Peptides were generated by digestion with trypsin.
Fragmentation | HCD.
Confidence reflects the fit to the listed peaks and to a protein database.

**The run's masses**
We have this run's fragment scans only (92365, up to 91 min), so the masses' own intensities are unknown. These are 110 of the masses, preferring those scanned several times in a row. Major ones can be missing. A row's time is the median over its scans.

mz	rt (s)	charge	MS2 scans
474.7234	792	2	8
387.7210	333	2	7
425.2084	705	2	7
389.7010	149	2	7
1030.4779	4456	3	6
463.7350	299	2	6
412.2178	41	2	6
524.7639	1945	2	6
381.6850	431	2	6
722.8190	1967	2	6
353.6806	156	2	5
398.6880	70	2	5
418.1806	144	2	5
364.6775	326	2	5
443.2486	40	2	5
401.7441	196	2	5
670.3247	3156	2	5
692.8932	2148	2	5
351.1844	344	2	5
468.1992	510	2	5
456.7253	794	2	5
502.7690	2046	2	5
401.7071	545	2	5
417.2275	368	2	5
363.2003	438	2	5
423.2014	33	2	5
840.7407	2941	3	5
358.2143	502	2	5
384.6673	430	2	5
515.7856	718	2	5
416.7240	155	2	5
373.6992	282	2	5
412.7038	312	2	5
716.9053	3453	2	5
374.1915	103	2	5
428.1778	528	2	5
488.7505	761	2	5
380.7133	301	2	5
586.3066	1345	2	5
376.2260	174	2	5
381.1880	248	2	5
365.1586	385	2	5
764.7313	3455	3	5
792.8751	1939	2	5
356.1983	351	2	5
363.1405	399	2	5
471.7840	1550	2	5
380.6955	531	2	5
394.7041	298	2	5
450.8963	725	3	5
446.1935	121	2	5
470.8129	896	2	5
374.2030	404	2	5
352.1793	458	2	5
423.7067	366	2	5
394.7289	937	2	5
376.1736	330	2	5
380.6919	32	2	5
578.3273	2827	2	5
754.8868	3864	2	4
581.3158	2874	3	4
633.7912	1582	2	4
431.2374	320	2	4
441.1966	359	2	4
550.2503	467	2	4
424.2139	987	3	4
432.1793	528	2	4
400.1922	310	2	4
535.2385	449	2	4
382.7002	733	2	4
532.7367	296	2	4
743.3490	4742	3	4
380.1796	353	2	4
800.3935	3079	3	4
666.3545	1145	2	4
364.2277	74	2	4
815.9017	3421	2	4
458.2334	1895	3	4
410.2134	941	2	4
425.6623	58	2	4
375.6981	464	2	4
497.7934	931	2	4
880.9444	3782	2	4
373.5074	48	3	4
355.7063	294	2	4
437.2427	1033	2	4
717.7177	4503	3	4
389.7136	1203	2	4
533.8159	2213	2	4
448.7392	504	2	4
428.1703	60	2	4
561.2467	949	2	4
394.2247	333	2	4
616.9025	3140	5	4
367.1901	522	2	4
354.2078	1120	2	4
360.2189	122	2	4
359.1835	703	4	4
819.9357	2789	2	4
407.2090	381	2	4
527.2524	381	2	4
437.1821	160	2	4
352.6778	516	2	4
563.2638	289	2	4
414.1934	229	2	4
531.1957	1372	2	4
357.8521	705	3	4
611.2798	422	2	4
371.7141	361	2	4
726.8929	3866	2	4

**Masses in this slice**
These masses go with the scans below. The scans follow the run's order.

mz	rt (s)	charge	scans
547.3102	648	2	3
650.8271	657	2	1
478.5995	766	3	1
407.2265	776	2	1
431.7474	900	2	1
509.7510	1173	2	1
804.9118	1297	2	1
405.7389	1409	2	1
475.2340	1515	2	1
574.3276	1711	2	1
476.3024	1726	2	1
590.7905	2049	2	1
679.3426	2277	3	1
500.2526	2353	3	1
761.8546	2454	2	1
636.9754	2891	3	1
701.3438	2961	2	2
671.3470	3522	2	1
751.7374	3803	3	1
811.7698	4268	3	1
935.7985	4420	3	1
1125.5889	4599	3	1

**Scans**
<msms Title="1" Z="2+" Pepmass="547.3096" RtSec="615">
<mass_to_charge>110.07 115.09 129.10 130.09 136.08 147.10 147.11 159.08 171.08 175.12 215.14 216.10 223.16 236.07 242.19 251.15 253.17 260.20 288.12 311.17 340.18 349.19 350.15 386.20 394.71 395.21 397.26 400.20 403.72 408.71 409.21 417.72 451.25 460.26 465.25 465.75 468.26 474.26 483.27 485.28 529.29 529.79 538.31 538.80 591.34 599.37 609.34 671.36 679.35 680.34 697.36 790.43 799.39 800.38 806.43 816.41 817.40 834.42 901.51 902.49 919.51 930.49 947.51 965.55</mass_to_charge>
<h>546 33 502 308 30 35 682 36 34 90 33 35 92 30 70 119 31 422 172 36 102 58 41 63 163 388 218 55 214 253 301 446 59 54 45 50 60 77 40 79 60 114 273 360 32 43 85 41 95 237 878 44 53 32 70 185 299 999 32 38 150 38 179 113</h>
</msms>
Assignments: y1+ +K at 147.11 | y2+ +I at 260.20 | y3+ +H at 397.26 | y5+ +PD at 609.34 | y8+ +SLR at 965.55 | y8++ at 483.27 | b2+ +QS at 216.10 | b4+ +LR at 485.28 | b6+ +PD at 697.36 | b6++ at 349.19 | b7+ +H at 834.42 | b7++ at 417.72 | b8+ +I at 947.51 | b8++ at 474.26 | y1-H2O+ at 129.10 | y1-NH3+ at 130.09 | y2-H2O+ at 242.19 | y5-H2O+ at 591.34 | b3-H2O+ at 311.17 | b4-NH3+ at 468.26 | b6-H2O+ at 679.35 | b6-NH3+ at 680.34 | b6-H2O++ at 340.18 | b7-H2O+ at 816.41 | b7-NH3+ at 817.40 | b7-H2O++ at 408.71 | b7-NH3++ at 409.21 | b8-NH3+ at 930.49 | b8-H2O++ at 465.25 | b8-NH3++ at 465.75 | a7+ at 806.43 | a8+ at 919.51 | p-H2O++ at 538.31 | p-NH3++ at 538.80 | HI-CO internal at 223.16 | HI internal at 251.15 | PDH internal at 350.15 | imm H at 110.07
Leading candidate: QSLRPDHIK (99%)

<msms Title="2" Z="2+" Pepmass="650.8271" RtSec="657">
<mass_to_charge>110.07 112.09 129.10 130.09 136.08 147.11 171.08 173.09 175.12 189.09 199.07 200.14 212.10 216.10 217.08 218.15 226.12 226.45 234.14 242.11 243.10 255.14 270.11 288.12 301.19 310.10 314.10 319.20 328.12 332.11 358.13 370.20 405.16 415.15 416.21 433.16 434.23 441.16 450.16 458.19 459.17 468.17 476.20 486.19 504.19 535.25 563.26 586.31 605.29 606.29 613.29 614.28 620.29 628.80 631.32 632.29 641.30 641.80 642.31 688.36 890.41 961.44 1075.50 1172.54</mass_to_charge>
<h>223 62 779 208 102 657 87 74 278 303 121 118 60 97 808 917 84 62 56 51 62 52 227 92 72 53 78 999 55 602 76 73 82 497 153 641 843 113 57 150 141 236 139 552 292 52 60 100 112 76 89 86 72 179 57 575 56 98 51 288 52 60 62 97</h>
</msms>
Assignments: y1+ +R at 175.12 | y6+ at 688.36 | y8+ +SD at 890.41 | y9+ +A at 961.44 | y10+ +N at 1075.50 | y11+ +P at 1172.54 | b6+ at 613.29 | p-NH3++ at 642.31 | imm R-NH3 at 112.09
Leading candidate: KPNASDPSLESR (90%)

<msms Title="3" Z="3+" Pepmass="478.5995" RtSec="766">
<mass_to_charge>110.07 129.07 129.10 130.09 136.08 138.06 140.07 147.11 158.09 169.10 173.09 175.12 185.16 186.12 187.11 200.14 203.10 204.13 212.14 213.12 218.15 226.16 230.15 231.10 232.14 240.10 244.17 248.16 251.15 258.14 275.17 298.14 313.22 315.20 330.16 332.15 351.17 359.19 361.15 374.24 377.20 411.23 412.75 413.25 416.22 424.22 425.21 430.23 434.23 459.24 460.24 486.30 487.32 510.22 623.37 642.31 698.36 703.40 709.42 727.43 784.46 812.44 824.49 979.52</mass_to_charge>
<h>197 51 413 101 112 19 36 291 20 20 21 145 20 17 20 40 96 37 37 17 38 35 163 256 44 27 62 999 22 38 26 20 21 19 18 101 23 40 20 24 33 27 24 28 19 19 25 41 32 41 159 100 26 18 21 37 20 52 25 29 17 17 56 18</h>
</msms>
Assignments: y1+ +R at 175.12 | y4+ +PLT at 486.30 | y5+ +H at 623.37 | b2+ +KP at 226.16 | b7+ at 698.36 | y1-NH3+ at 158.09 | y3-H2O++ at 186.12 | imm H at 110.07
Leading candidate: KPTQGGEIHPLTR (75%)

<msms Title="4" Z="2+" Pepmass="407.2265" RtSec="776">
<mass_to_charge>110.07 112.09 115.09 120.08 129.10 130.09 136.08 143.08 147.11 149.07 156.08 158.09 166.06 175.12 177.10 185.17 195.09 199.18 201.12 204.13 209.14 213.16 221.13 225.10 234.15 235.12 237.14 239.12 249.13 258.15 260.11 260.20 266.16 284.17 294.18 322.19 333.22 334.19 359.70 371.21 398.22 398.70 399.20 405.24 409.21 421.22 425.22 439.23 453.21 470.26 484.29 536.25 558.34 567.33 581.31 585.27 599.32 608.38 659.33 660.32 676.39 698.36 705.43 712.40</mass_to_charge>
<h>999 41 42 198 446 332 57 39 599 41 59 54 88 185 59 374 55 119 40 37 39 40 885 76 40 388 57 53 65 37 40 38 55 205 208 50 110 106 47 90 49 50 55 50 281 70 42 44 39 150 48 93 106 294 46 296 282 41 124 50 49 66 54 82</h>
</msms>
Assignments: y1+ +K at 147.11 | y2+ +H at 284.17 | y4+ +TV at 484.29 | y5+ +D at 599.32 | y6+ +L at 712.40 | y1-H2O+ at 129.10 | y1-NH3+ at 130.09 | y2-H2O+ at 266.16 | y5-H2O+ at 581.31 | p-H2O++ at 398.22 | DTVH internal at 453.21 | imm H at 110.07
Leading candidate: TLDTVHK (85%)

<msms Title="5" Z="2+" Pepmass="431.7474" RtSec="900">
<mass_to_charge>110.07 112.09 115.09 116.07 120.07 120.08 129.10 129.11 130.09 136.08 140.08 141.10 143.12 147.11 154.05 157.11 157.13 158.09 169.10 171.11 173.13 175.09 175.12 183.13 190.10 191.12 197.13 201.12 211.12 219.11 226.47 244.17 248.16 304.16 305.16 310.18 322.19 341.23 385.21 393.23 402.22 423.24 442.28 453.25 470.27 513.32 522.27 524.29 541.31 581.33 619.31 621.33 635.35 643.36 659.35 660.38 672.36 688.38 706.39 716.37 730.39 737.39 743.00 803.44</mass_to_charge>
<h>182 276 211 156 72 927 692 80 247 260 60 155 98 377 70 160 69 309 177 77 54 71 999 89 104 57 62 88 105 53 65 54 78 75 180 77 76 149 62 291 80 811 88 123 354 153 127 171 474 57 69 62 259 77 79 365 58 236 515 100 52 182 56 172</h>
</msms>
Assignments: y1+ +R at 175.12 | y2+ +F at 322.19 | y3+ +A at 393.23 | y4+ +E at 522.27 | y5+ +L at 635.35 | y6+ +A at 706.39 | b4+ at 470.27 | b5+ +A at 541.31 | b6+ +F at 688.38 | y1-H2O+ at 157.11 | y1-NH3+ at 158.09 | y2-NH3+ at 305.16 | b2-NH3+ at 211.12 | b4-NH3+ at 453.25 | b5-NH3+ at 524.29 | a1+ at 129.11 | a4+ at 442.28 | a5+ at 513.32 | a6+ at 660.38 | p-NH3++ at 423.24 | AF-CO internal at 191.12 | AF internal at 219.11 | ALEA internal at 385.21 | imm R-NH3 at 112.09 | imm F at 120.08
Leading candidate: RALEAFR (99%)

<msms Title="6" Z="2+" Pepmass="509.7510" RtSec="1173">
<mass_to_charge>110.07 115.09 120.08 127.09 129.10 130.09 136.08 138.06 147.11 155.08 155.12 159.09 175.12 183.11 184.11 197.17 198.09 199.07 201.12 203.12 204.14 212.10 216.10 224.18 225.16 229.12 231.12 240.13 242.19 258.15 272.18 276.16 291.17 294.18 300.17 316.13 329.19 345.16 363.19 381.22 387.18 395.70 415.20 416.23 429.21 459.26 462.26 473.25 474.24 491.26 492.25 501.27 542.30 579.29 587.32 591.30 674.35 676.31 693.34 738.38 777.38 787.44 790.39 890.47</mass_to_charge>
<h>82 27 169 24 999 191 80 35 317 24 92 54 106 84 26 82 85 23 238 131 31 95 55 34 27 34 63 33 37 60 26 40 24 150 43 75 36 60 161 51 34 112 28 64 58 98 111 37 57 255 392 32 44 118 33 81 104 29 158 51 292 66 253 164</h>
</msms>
Assignments: y1+ +R at 175.12 | y2+ +P at 272.18 | y3+ +G at 329.19 | y4+ +S at 416.23 | y5+ +Y at 579.29 | y6+ +N at 693.34 | y7+ +P at 790.39 | y7++ at 395.70 | b2+ +EV at 229.12 | y6-NH3+ at 676.31 | y7-NH3++ at 387.18 | a2+ at 201.12 | imm Y at 136.08
Leading candidate: EVPNYSGPR (99%)
Apparently also in the isolation window: VMISGAPASGK/2 at m/z 509.27, with y1+ at 147.11 | y2+ at 204.14 | b2+ at 231.12 | y3+ at 291.17 | y5+ at 459.26 | y7+ at 587.32 | y8+ at 674.35 | y9+ at 787.44

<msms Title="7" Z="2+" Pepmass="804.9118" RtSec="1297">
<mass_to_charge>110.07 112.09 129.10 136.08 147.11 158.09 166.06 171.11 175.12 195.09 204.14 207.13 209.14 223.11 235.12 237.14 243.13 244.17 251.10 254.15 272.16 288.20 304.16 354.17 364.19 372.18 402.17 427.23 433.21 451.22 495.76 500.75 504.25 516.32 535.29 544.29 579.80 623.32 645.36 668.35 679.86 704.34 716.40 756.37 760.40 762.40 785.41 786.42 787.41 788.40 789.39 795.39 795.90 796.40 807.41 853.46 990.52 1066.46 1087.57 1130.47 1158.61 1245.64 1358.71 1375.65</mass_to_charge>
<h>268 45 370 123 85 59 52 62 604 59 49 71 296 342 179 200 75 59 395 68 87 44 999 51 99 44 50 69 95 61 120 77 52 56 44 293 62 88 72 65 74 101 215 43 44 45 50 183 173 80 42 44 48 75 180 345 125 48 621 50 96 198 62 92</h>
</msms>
Assignments: y1+ +R at 175.12 | y2+ +E at 304.16 | y4+ +LV at 516.32 | y5+ +E at 645.36 | y6+ +A at 716.40 | y7+ +H at 853.46 | y7++ at 427.23 | y8+ +H at 990.52 | y8++ at 495.76 | y9+ +P at 1087.57 | y9++ at 544.29 | y10+ +A at 1158.61 | y10++ at 579.80 | y11+ +S at 1245.64 | y11++ at 623.32 | y12++ +L at 679.86 | b2+ +SY at 251.10 | b3+ +L at 364.19 | b4+ +S at 451.22 | b7+ +APH at 756.37 | y1-NH3+ at 158.09 | y9-H2O++ at 535.29 | b4-H2O+ at 433.21 | b5-H2O+ at 504.25 | a2+ at 223.11 | p-H2O++ at 795.90 | p-NH3++ at 796.40 | PH-CO internal at 207.13 | PH internal at 235.12 | EL internal at 243.13 | LSA-H2O internal at 254.15 | LSA internal at 272.16 | PHH internal at 372.18 | imm H at 110.07 | imm R-NH3 at 112.09 | imm Y at 136.08
Leading candidate: SYLSAPHHAELVER (99%)

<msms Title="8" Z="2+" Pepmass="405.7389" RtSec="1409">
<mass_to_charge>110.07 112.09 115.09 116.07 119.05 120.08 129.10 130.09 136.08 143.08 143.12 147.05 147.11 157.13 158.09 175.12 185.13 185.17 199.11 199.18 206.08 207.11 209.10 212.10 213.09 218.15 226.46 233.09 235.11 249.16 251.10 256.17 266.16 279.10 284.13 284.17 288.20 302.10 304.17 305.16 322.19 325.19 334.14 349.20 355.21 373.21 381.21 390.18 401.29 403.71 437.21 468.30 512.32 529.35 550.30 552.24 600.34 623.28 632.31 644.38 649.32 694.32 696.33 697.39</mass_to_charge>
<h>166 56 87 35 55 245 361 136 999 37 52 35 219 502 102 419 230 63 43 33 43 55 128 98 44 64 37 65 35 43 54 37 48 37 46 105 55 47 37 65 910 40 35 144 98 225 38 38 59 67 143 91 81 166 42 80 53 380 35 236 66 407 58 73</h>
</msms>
Assignments: y1+ +K at 147.11 | y3+ +PE at 373.21 | y5+ +NI at 600.34 | y6+ +P at 697.39 | y6++ at 349.20 | b3+ +LPN at 325.19 | y1-H2O+ at 129.10 | y1-NH3+ at 130.09
Leading candidate: LPNIPEK (75%)

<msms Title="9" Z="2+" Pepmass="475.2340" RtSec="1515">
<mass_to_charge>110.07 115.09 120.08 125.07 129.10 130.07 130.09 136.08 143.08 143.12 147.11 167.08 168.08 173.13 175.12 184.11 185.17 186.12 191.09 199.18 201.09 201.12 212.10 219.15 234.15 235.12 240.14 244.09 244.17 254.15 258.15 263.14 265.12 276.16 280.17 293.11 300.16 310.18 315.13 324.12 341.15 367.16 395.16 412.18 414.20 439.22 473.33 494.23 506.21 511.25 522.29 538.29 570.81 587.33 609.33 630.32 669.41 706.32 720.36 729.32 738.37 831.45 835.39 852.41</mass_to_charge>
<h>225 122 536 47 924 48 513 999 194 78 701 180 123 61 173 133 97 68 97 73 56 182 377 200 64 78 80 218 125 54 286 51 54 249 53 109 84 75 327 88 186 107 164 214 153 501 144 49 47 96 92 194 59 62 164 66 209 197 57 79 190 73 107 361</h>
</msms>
Assignments: y1+ +K at 147.11 | y2+ +E at 276.16 | y3+ +Y at 439.22 | y4+ +V at 538.29 | y5+ +A at 609.33 | y6+ +E at 738.37 | y7+ +N at 852.41 | b2+ +PN at 212.10 | b3+ +E at 341.15 | b4+ +A at 412.18 | b5+ +V at 511.25 | y1-H2O+ at 129.10 | y1-NH3+ at 130.09 | y2-H2O+ at 258.15 | y6-H2O+ at 720.36 | y7-NH3+ at 835.39 | b3-NH3+ at 324.12 | b4-NH3+ at 395.16 | b5-NH3+ at 494.23 | a2+ at 184.11 | EA internal at 201.09 | NE internal at 244.09 | VY internal at 263.14 | YE-CO internal at 265.12 | YE internal at 293.11 | EAV internal at 300.16 | NEA internal at 315.13 | NEAV internal at 414.20 | imm Y at 136.08
Leading candidate: PNEAVYEK (99%)

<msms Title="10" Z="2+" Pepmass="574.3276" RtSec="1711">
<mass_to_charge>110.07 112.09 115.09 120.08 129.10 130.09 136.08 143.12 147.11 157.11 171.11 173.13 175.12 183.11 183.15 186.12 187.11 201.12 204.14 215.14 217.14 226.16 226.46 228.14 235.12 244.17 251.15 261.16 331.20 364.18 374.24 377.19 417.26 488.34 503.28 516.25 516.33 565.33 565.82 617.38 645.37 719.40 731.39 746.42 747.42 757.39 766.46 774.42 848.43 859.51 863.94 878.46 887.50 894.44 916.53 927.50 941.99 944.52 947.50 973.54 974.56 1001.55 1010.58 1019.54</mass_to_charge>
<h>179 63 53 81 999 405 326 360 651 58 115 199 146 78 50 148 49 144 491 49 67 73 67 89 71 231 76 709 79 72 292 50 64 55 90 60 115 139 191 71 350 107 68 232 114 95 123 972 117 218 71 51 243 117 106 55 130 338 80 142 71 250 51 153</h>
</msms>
Assignments: y1+ +K at 147.11 | y2+ +G at 204.14 | y3+ +G at 261.16 | y4+ +L at 374.24 | y5+ +E at 503.28 | y7+ +VE at 731.39 | y8+ +F at 878.46 | b3+ +RIF at 417.26 | b4+ +V at 516.33 | b5+ +E at 645.37 | b6+ +E at 774.42 | b7+ +L at 887.50 | b8+ +G at 944.52 | b9+ +G at 1001.55 | y1-H2O+ at 129.10 | y1-NH3+ at 130.09 | y2-H2O+ at 186.12 | y2-NH3+ at 187.11 | y9-H2O+ at 973.54 | b6-NH3+ at 757.39 | b8-NH3+ at 927.50 | a4+ at 488.34 | a5+ at 617.38 | a6+ at 746.42 | a7+ at 859.51 | a8+ at 916.53 | p-H2O++ at 565.33 | p-NH3++ at 565.82 | LG-CO internal at 143.12 | LG internal at 171.11 | LGG internal at 228.14 | imm R-NH3 at 112.09 | imm F at 120.08
Leading candidate: RIFVEELGGK (99%)

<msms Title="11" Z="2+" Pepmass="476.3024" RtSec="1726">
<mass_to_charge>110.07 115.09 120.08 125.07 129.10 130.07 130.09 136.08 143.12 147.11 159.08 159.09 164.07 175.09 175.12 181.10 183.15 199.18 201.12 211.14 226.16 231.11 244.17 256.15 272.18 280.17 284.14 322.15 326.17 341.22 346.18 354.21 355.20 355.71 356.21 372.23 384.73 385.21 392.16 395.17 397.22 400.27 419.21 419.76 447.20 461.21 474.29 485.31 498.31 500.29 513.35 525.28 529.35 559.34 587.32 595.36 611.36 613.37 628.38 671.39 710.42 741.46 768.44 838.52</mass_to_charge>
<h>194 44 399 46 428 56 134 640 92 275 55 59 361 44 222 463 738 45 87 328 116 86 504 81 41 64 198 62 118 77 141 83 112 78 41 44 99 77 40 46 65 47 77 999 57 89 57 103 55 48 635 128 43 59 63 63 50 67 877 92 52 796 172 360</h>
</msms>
Assignments: y1+ +K at 147.11 | y2+ +P at 244.17 | y3+ +R at 400.27 | y4+ +L at 513.35 | y5+ +D at 628.38 | y6+ +L at 741.46 | y7+ +P at 838.52 | y7++ at 419.76 | b2+ +LP at 211.14 | y1-H2O+ at 129.10 | y1-NH3+ at 130.09 | y2-H2O+ at 226.16 | y5-NH3+ at 611.36 | a2+ at 183.15 | PLD internal at 326.17 | LDLR internal at 498.31 | PLDLR internal at 595.36
Leading candidate: LPLDLRPK (99%)

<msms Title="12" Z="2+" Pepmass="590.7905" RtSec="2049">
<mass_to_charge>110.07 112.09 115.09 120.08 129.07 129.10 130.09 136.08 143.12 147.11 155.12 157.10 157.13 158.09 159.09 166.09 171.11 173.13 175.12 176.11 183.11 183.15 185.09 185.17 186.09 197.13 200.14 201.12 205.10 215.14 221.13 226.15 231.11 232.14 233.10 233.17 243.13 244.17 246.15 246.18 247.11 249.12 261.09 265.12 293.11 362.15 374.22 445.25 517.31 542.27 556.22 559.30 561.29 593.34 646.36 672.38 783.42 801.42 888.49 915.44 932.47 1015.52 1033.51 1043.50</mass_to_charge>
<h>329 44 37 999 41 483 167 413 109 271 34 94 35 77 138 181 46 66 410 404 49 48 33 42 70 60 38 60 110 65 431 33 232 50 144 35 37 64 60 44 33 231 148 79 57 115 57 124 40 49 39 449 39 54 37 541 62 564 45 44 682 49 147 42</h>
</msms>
Assignments: y1+ +R at 175.12 | y2+ +A at 246.15 | y4+ +AQ at 445.25 | y5+ +N at 559.30 | y6+ +I at 672.38 | y7+ +E at 801.42 | y8+ +M at 932.47 | y9+ +T at 1033.51 | b2+ +FT at 249.12 | y1-NH3+ at 158.09 | y5-NH3+ at 542.27 | y7-H2O+ at 783.42 | y8-NH3+ at 915.44 | b2-H2O+ at 231.11 | a2+ at 221.13 | TM-CO internal at 205.10 | EI-CO internal at 215.14 | TM internal at 233.10 | EI internal at 243.13 | ME internal at 261.09 | imm R-NH3 at 112.09 | imm F at 120.08
Leading candidate: FTMEINAQAR (99%)

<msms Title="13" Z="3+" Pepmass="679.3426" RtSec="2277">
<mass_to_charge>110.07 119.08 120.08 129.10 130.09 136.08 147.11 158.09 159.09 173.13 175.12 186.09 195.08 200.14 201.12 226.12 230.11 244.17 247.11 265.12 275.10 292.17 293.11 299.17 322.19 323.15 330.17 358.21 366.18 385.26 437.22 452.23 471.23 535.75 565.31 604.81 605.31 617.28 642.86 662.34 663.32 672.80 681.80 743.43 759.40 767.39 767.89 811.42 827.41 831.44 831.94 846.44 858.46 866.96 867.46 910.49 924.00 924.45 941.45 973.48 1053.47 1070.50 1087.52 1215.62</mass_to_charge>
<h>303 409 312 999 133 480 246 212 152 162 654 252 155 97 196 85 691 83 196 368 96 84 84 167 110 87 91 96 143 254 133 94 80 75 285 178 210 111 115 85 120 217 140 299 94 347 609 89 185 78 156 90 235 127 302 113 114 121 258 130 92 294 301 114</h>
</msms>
Assignments: y1+ +R at 175.12 | y3+ +PI at 385.26 | y7+ at 743.43 | y8+ +N(deam) at 858.46 | y9+ +D at 973.48 | y10+ +N at 1087.52 | y11+ +K at 1215.62 | b2+ +TQ at 230.11 | y1-NH3+ at 158.09 | y10-NH3+ at 1070.50 | y10-NH3++ at 535.75 | TVE internal at 330.17 | imm Y at 136.08
Leading candidate: TQVTVEYKNDN(deam)GAMVPIR (90%)

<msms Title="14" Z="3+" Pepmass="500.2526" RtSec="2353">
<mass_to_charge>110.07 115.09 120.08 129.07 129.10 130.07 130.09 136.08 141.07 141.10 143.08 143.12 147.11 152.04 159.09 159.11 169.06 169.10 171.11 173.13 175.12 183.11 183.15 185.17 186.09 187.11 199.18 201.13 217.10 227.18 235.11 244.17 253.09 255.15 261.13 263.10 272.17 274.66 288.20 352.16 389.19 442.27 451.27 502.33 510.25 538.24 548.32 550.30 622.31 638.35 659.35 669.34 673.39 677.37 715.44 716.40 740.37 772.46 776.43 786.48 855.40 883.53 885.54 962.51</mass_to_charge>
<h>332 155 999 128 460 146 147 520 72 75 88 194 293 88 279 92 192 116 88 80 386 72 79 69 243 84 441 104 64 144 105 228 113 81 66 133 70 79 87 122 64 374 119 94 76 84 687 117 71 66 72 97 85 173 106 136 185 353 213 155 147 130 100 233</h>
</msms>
Assignments: y1+ +R at 175.12 | y2+ +I at 288.20 | y3+ +Y at 451.27 | y4+ +P at 548.32 | y4++ at 274.66 | y5+ +E at 677.37 | y6+ +V at 776.43 | y7+ +W at 962.51 | b2+ +GQ at 186.09 | y5-H2O+ at 659.35 | b2-NH3+ at 169.06 | VDH internal at 352.16 | VDHW internal at 538.24 | imm H at 110.07 | imm Y at 136.08 | imm W at 159.09
Leading candidate: GQVDHWVEPYIR (70%); else GQVDHWVEPYLR (30%)

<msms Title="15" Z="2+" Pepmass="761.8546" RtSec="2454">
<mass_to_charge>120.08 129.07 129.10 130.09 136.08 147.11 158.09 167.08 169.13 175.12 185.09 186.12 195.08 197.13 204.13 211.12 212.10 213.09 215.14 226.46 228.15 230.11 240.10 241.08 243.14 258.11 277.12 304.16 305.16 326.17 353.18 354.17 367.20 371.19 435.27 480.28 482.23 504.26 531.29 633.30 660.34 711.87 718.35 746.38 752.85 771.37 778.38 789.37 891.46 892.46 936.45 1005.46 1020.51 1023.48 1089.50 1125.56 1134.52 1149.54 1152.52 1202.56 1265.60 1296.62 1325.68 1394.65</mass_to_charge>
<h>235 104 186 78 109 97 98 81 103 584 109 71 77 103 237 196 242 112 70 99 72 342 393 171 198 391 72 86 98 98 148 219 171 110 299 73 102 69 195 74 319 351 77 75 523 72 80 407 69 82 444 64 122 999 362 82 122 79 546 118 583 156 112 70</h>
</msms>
Assignments: y1+ +R at 175.12 | y2+ +E at 304.16 | y4+ +NI at 531.29 | y5+ +E at 660.34 | y6+ +E at 789.37 | y7+ +F at 936.45 | y8+ +S at 1023.48 | y9+ +E at 1152.52 | y10+ +L at 1265.60 | y11+ +E at 1394.65 | b2+ +QE at 258.11 | b3+ +L at 371.19 | y1-NH3+ at 158.09 | y6-H2O+ at 771.37 | y8-H2O+ at 1005.46 | y9-H2O+ at 1134.52 | b2-H2O+ at 240.10 | b2-NH3+ at 241.08 | b3-H2O+ at 353.18 | b3-NH3+ at 354.17 | b4-H2O+ at 482.23 | a2+ at 230.11 | p-H2O++ at 752.85 | EL-CO internal at 215.14 | EL internal at 243.14 | FE internal at 277.12 | imm F at 120.08
Leading candidate: QELESFEENIER (99%)
Apparently also in the isolation window: VPSLSDKWEIYGK/2 at m/z 761.40, with y1+ at 147.11 | b2+ at 197.13 | y2+ at 204.13 | y3+ at 367.20 | y4+ at 480.28 | y9+ at 1125.56 | y11+ at 1325.68

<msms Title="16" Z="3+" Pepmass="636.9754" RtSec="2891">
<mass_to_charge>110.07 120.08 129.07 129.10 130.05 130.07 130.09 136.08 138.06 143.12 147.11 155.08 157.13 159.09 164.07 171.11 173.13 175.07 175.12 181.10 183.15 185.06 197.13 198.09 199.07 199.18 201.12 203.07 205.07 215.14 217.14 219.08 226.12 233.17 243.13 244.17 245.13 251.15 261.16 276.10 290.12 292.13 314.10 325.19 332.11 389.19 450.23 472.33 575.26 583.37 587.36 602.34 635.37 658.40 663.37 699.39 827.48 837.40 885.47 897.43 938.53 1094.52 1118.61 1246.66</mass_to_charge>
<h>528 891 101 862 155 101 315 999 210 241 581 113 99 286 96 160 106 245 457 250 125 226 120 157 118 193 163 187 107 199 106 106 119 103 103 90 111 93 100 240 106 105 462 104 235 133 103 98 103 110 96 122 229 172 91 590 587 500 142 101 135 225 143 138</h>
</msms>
Assignments: y1+ +K at 147.11 | y7+ at 827.48 | y9+ +YQ at 1118.61 | y11+ +GA at 1246.66 | b2+ +DS at 203.07 | b3+ +E at 332.11 | y1-H2O+ at 129.10 | y1-NH3+ at 130.09 | y4-NH3++ at 215.14 | y8-NH3+ at 938.53 | b2-H2O+ at 185.06 | b3-H2O+ at 314.10 | a2+ at 175.07 | GA internal at 129.07 | LS-CO internal at 173.13 | LS internal at 201.12 | M(ox)G internal at 205.07 | PF-CO internal at 217.14 | AM(ox) internal at 219.08 | QP internal at 226.12 | EI internal at 243.13 | PF internal at 245.13 | HL internal at 251.15 | AM(ox)G internal at 276.10 | YQ internal at 292.13 | YQP internal at 389.19 | imm H at 110.07 | imm F at 120.08 | imm Y at 136.08
Leading candidate: DSEIAM(ox)GAYQPFHLSVK (90%)

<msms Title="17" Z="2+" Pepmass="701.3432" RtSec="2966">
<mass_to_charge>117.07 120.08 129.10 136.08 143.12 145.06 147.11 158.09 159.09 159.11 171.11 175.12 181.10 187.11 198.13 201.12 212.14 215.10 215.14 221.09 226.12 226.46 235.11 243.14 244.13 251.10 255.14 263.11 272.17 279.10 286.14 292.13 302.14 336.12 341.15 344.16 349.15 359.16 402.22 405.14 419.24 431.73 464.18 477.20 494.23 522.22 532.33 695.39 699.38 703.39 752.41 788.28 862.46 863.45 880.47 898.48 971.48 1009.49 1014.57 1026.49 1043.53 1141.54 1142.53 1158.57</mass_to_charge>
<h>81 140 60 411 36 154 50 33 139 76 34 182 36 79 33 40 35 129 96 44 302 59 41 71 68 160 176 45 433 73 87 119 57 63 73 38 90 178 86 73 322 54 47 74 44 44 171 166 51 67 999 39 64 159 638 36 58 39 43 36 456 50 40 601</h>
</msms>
Assignments: y1+ +R at 175.12 | y2+ +P at 272.17 | y3+ +F at 419.24 | y4+ +I at 532.33 | y5+ +Y at 695.39 | y6+ +G at 752.41 | y7+ +Q at 880.47 | y8+ +Y at 1043.53 | y9+ +D at 1158.57 | b2+ +GS at 145.06 | b3+ +V at 244.13 | b4+ +D at 359.16 | b5+ +Y at 522.22 | y1-NH3+ at 158.09 | y2-NH3+ at 255.14 | y3-NH3+ at 402.22 | y7-NH3+ at 863.45 | y9-NH3+ at 1141.54 | b3-H2O+ at 226.12 | b4-H2O+ at 341.15 | a2+ at 117.07 | SV-CO internal at 159.11 | SV internal at 187.11 | VD internal at 215.10 | GY internal at 221.09 | DY-CO internal at 251.10 | DY internal at 279.10 | YQ internal at 292.13 | SVD internal at 302.14 | YQG internal at 349.15 | DYQG internal at 464.18 | imm F at 120.08 | imm Y at 136.08
Leading candidate: GSVDYQGYIFPR (99%)

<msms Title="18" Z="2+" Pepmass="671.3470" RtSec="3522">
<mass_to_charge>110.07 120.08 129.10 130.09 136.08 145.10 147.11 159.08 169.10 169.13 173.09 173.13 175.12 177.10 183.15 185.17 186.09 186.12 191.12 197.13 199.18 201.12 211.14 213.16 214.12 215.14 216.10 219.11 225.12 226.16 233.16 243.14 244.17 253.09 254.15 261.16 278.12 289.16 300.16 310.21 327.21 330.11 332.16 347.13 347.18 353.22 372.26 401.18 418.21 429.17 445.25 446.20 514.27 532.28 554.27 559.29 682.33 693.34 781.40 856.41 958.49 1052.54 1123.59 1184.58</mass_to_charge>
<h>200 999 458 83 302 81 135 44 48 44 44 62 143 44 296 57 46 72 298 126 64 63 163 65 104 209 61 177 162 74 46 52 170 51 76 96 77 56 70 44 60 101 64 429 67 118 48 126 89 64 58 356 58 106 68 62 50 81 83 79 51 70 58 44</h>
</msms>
Assignments: y1+ +K at 147.11 | y4+ +FME at 554.27 | y5+ +Q at 682.33 | y6+ +V at 781.40 | y9+ +GTL at 1052.54 | y10+ +A at 1123.59 | b2+ +AF at 219.11 | b4+ +AG at 347.18 | y1-H2O+ at 129.10 | y1-NH3+ at 130.09 | a2+ at 191.12 | imm F at 120.08
Leading candidate: AFAGTLVQFMEK (99%)

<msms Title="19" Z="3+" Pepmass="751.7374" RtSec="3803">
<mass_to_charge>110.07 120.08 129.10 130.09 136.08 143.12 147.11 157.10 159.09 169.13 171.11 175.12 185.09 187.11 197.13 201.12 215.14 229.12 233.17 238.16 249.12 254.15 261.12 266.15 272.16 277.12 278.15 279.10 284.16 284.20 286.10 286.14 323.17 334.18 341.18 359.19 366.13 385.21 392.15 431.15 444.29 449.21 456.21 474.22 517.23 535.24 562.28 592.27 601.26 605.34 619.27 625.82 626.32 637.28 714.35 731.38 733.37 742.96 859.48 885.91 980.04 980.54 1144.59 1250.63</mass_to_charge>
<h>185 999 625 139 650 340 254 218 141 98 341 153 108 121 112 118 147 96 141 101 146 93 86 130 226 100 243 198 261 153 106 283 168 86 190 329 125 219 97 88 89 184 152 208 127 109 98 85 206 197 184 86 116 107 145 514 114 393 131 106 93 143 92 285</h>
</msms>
Assignments: -
Leading candidate: no peptide assigned

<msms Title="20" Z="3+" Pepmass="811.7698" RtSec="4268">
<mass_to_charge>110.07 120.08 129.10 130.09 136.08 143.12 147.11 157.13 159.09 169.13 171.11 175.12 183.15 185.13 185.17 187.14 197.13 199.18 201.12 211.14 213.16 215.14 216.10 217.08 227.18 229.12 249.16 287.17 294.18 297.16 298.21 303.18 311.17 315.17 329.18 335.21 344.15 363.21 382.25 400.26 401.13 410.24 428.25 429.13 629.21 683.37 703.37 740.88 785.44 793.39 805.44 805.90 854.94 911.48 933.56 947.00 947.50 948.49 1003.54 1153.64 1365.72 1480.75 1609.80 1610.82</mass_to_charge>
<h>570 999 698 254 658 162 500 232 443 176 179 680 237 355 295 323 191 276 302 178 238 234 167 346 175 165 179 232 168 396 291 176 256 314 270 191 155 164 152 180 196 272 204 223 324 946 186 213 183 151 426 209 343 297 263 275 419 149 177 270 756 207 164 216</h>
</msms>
Assignments: y1+ +R at 175.12 | y2+ +Q at 303.18 | y7+ at 933.56 | y9+ +GY at 1153.64 | y11+ +PD at 1365.72 | y11++ at 683.37 | y12+ +D at 1480.75 | y12++ at 740.88 | y13+ +E at 1609.80 | y14++ +V at 854.94 | y15++ +L at 911.48 | y16++ +A at 947.00 | y17++ +I at 1003.54 | b4+ at 315.17 | b5+ +I at 428.25 | b4-H2O+ at 297.16 | b5-H2O+ at 410.24 | a2+ at 129.10 | a4+ at 287.17 | a5+ at 400.26 | IA-CO internal at 157.13 | IA internal at 185.13 | LV-CO internal at 185.17 | TI-CO internal at 187.14 | TI-H2O internal at 197.13 | II-CO internal at 199.18 | VE-CO internal at 201.12 | LV internal at 213.16 | TI internal at 215.14 | GGT internal at 216.10 | II internal at 227.18 | VE internal at 229.12 | IIA internal at 298.21 | GGTI internal at 329.18 | VED internal at 344.15 | imm F at 120.08 | imm Y at 136.08 | y16++ isotope at 947.50
Leading candidate: VGGTIIALVEDPDGYKFELLQR (99%)

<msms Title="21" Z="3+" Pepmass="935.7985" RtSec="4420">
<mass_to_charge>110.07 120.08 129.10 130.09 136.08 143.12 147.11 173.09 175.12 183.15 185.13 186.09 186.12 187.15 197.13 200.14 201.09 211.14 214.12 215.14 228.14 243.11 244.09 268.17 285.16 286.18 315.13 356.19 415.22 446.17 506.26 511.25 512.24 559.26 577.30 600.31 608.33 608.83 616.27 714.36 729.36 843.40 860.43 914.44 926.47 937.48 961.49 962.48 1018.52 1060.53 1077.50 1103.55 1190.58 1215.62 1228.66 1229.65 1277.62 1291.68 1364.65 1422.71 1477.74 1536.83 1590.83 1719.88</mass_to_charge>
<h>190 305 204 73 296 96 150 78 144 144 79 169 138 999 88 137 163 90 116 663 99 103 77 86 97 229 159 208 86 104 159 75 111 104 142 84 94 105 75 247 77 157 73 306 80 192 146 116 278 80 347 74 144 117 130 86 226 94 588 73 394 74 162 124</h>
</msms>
Assignments: y1+ +K at 147.11 | y5+ at 506.26 | y6+ +A at 577.30 | y7+ +H at 714.36 | y8+ +E at 843.40 | y9+ +A at 914.44 | y10+ +Y at 1077.50 | y11+ +L at 1190.58 | y12+ +S at 1277.62 | y13+ +S at 1364.65 | y14+ +I at 1477.74 | y15+ +I at 1590.83 | y16+ +E at 1719.88 | y16++ at 860.43 | y21++ at 1103.55 | b2+ +TL at 215.14 | b3+ +A at 286.18 | b4+ +E at 415.22 | b6+ +NA at 600.31 | y1-H2O+ at 129.10 | y1-NH3+ at 130.09 | y3-NH3++ at 173.09 | b2-H2O+ at 197.13 | b3-H2O+ at 268.17 | b5-H2O+ at 511.25 | b5-NH3+ at 512.24 | b10-H2O+ at 937.48 | a2+ at 187.15 | LA internal at 185.13 | NA internal at 186.09 | LN-CO internal at 200.14 | AE internal at 201.09 | LN internal at 228.14 | NAG internal at 243.11 | GLN internal at 285.16 | AEN internal at 315.13 | NAGL internal at 356.19 | NAME internal at 446.17 | imm H at 110.07 | imm Y at 136.08
Leading candidate: TLAENAGLNAMEIISSLYAEHASGNTK (99%)

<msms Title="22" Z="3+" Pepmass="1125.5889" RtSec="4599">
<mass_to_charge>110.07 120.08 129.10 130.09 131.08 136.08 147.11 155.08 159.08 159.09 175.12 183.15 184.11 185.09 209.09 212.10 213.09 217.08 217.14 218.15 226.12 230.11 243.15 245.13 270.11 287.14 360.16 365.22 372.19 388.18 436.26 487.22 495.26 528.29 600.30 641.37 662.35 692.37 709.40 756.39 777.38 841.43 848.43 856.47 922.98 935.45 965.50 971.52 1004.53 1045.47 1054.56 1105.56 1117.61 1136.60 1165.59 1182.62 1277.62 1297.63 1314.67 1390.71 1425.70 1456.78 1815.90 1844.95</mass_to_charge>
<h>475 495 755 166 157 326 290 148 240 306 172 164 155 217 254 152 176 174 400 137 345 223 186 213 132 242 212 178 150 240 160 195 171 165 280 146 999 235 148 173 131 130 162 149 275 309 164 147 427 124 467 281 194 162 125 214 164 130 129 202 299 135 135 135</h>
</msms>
Assignments: y1+ +K at 147.11 | y3+ +AF at 365.22 | y10+ at 1004.53 | y11+ +L at 1117.61 | y17+ at 1844.95 | y17++ at 922.98 | b2+ +ML at 245.13 | b3+ +D at 360.16 | y1-H2O+ at 129.10 | y1-NH3+ at 130.09 | a2+ at 217.14 | PGPYL internal at 528.29 | PGPYLL internal at 641.37 | imm H at 110.07 | imm F at 120.08 | imm Y at 136.08
Leading candidate: MLDTPGPYLLDVIVPHQEHVLPMIPSGGAFK selected as M+3 (55%)

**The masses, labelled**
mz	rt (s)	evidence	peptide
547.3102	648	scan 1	QSLRPDHIK
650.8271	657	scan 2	KPNASDPSLESR
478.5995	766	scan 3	KPTQGGEIHPLTR (uncertain)
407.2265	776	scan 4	TLDTVHK
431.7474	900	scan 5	RALEAFR
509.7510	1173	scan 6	EVPNYSGPR
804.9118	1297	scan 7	SYLSAPHHAELVER
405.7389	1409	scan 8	LPNIPEK (uncertain)
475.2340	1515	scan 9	PNEAVYEK
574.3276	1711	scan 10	RIFVEELGGK
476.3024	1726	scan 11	LPLDLRPK
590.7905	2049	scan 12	FTMEINAQAR
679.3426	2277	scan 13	TQVTVEYKNDN(deam)GAMVPIR
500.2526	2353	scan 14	GQVDHWVEPYIR (I or L uncertain)
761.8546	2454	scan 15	QELESFEENIER
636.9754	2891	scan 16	DSEIAM(ox)GAYQPFHLSVK
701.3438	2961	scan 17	GSVDYQGYIFPR
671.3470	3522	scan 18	AFAGTLVQFMEK
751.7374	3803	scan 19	unassigned
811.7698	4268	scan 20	VGGTIIALVEDPDGYKFELLQR
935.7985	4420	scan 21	TLAENAGLNAMEIISSLYAEHASGNTK
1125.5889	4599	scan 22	MLDTPGPYLLDVIVPHQEHVLPMIPSGGAFK selected as M+3 (uncertain)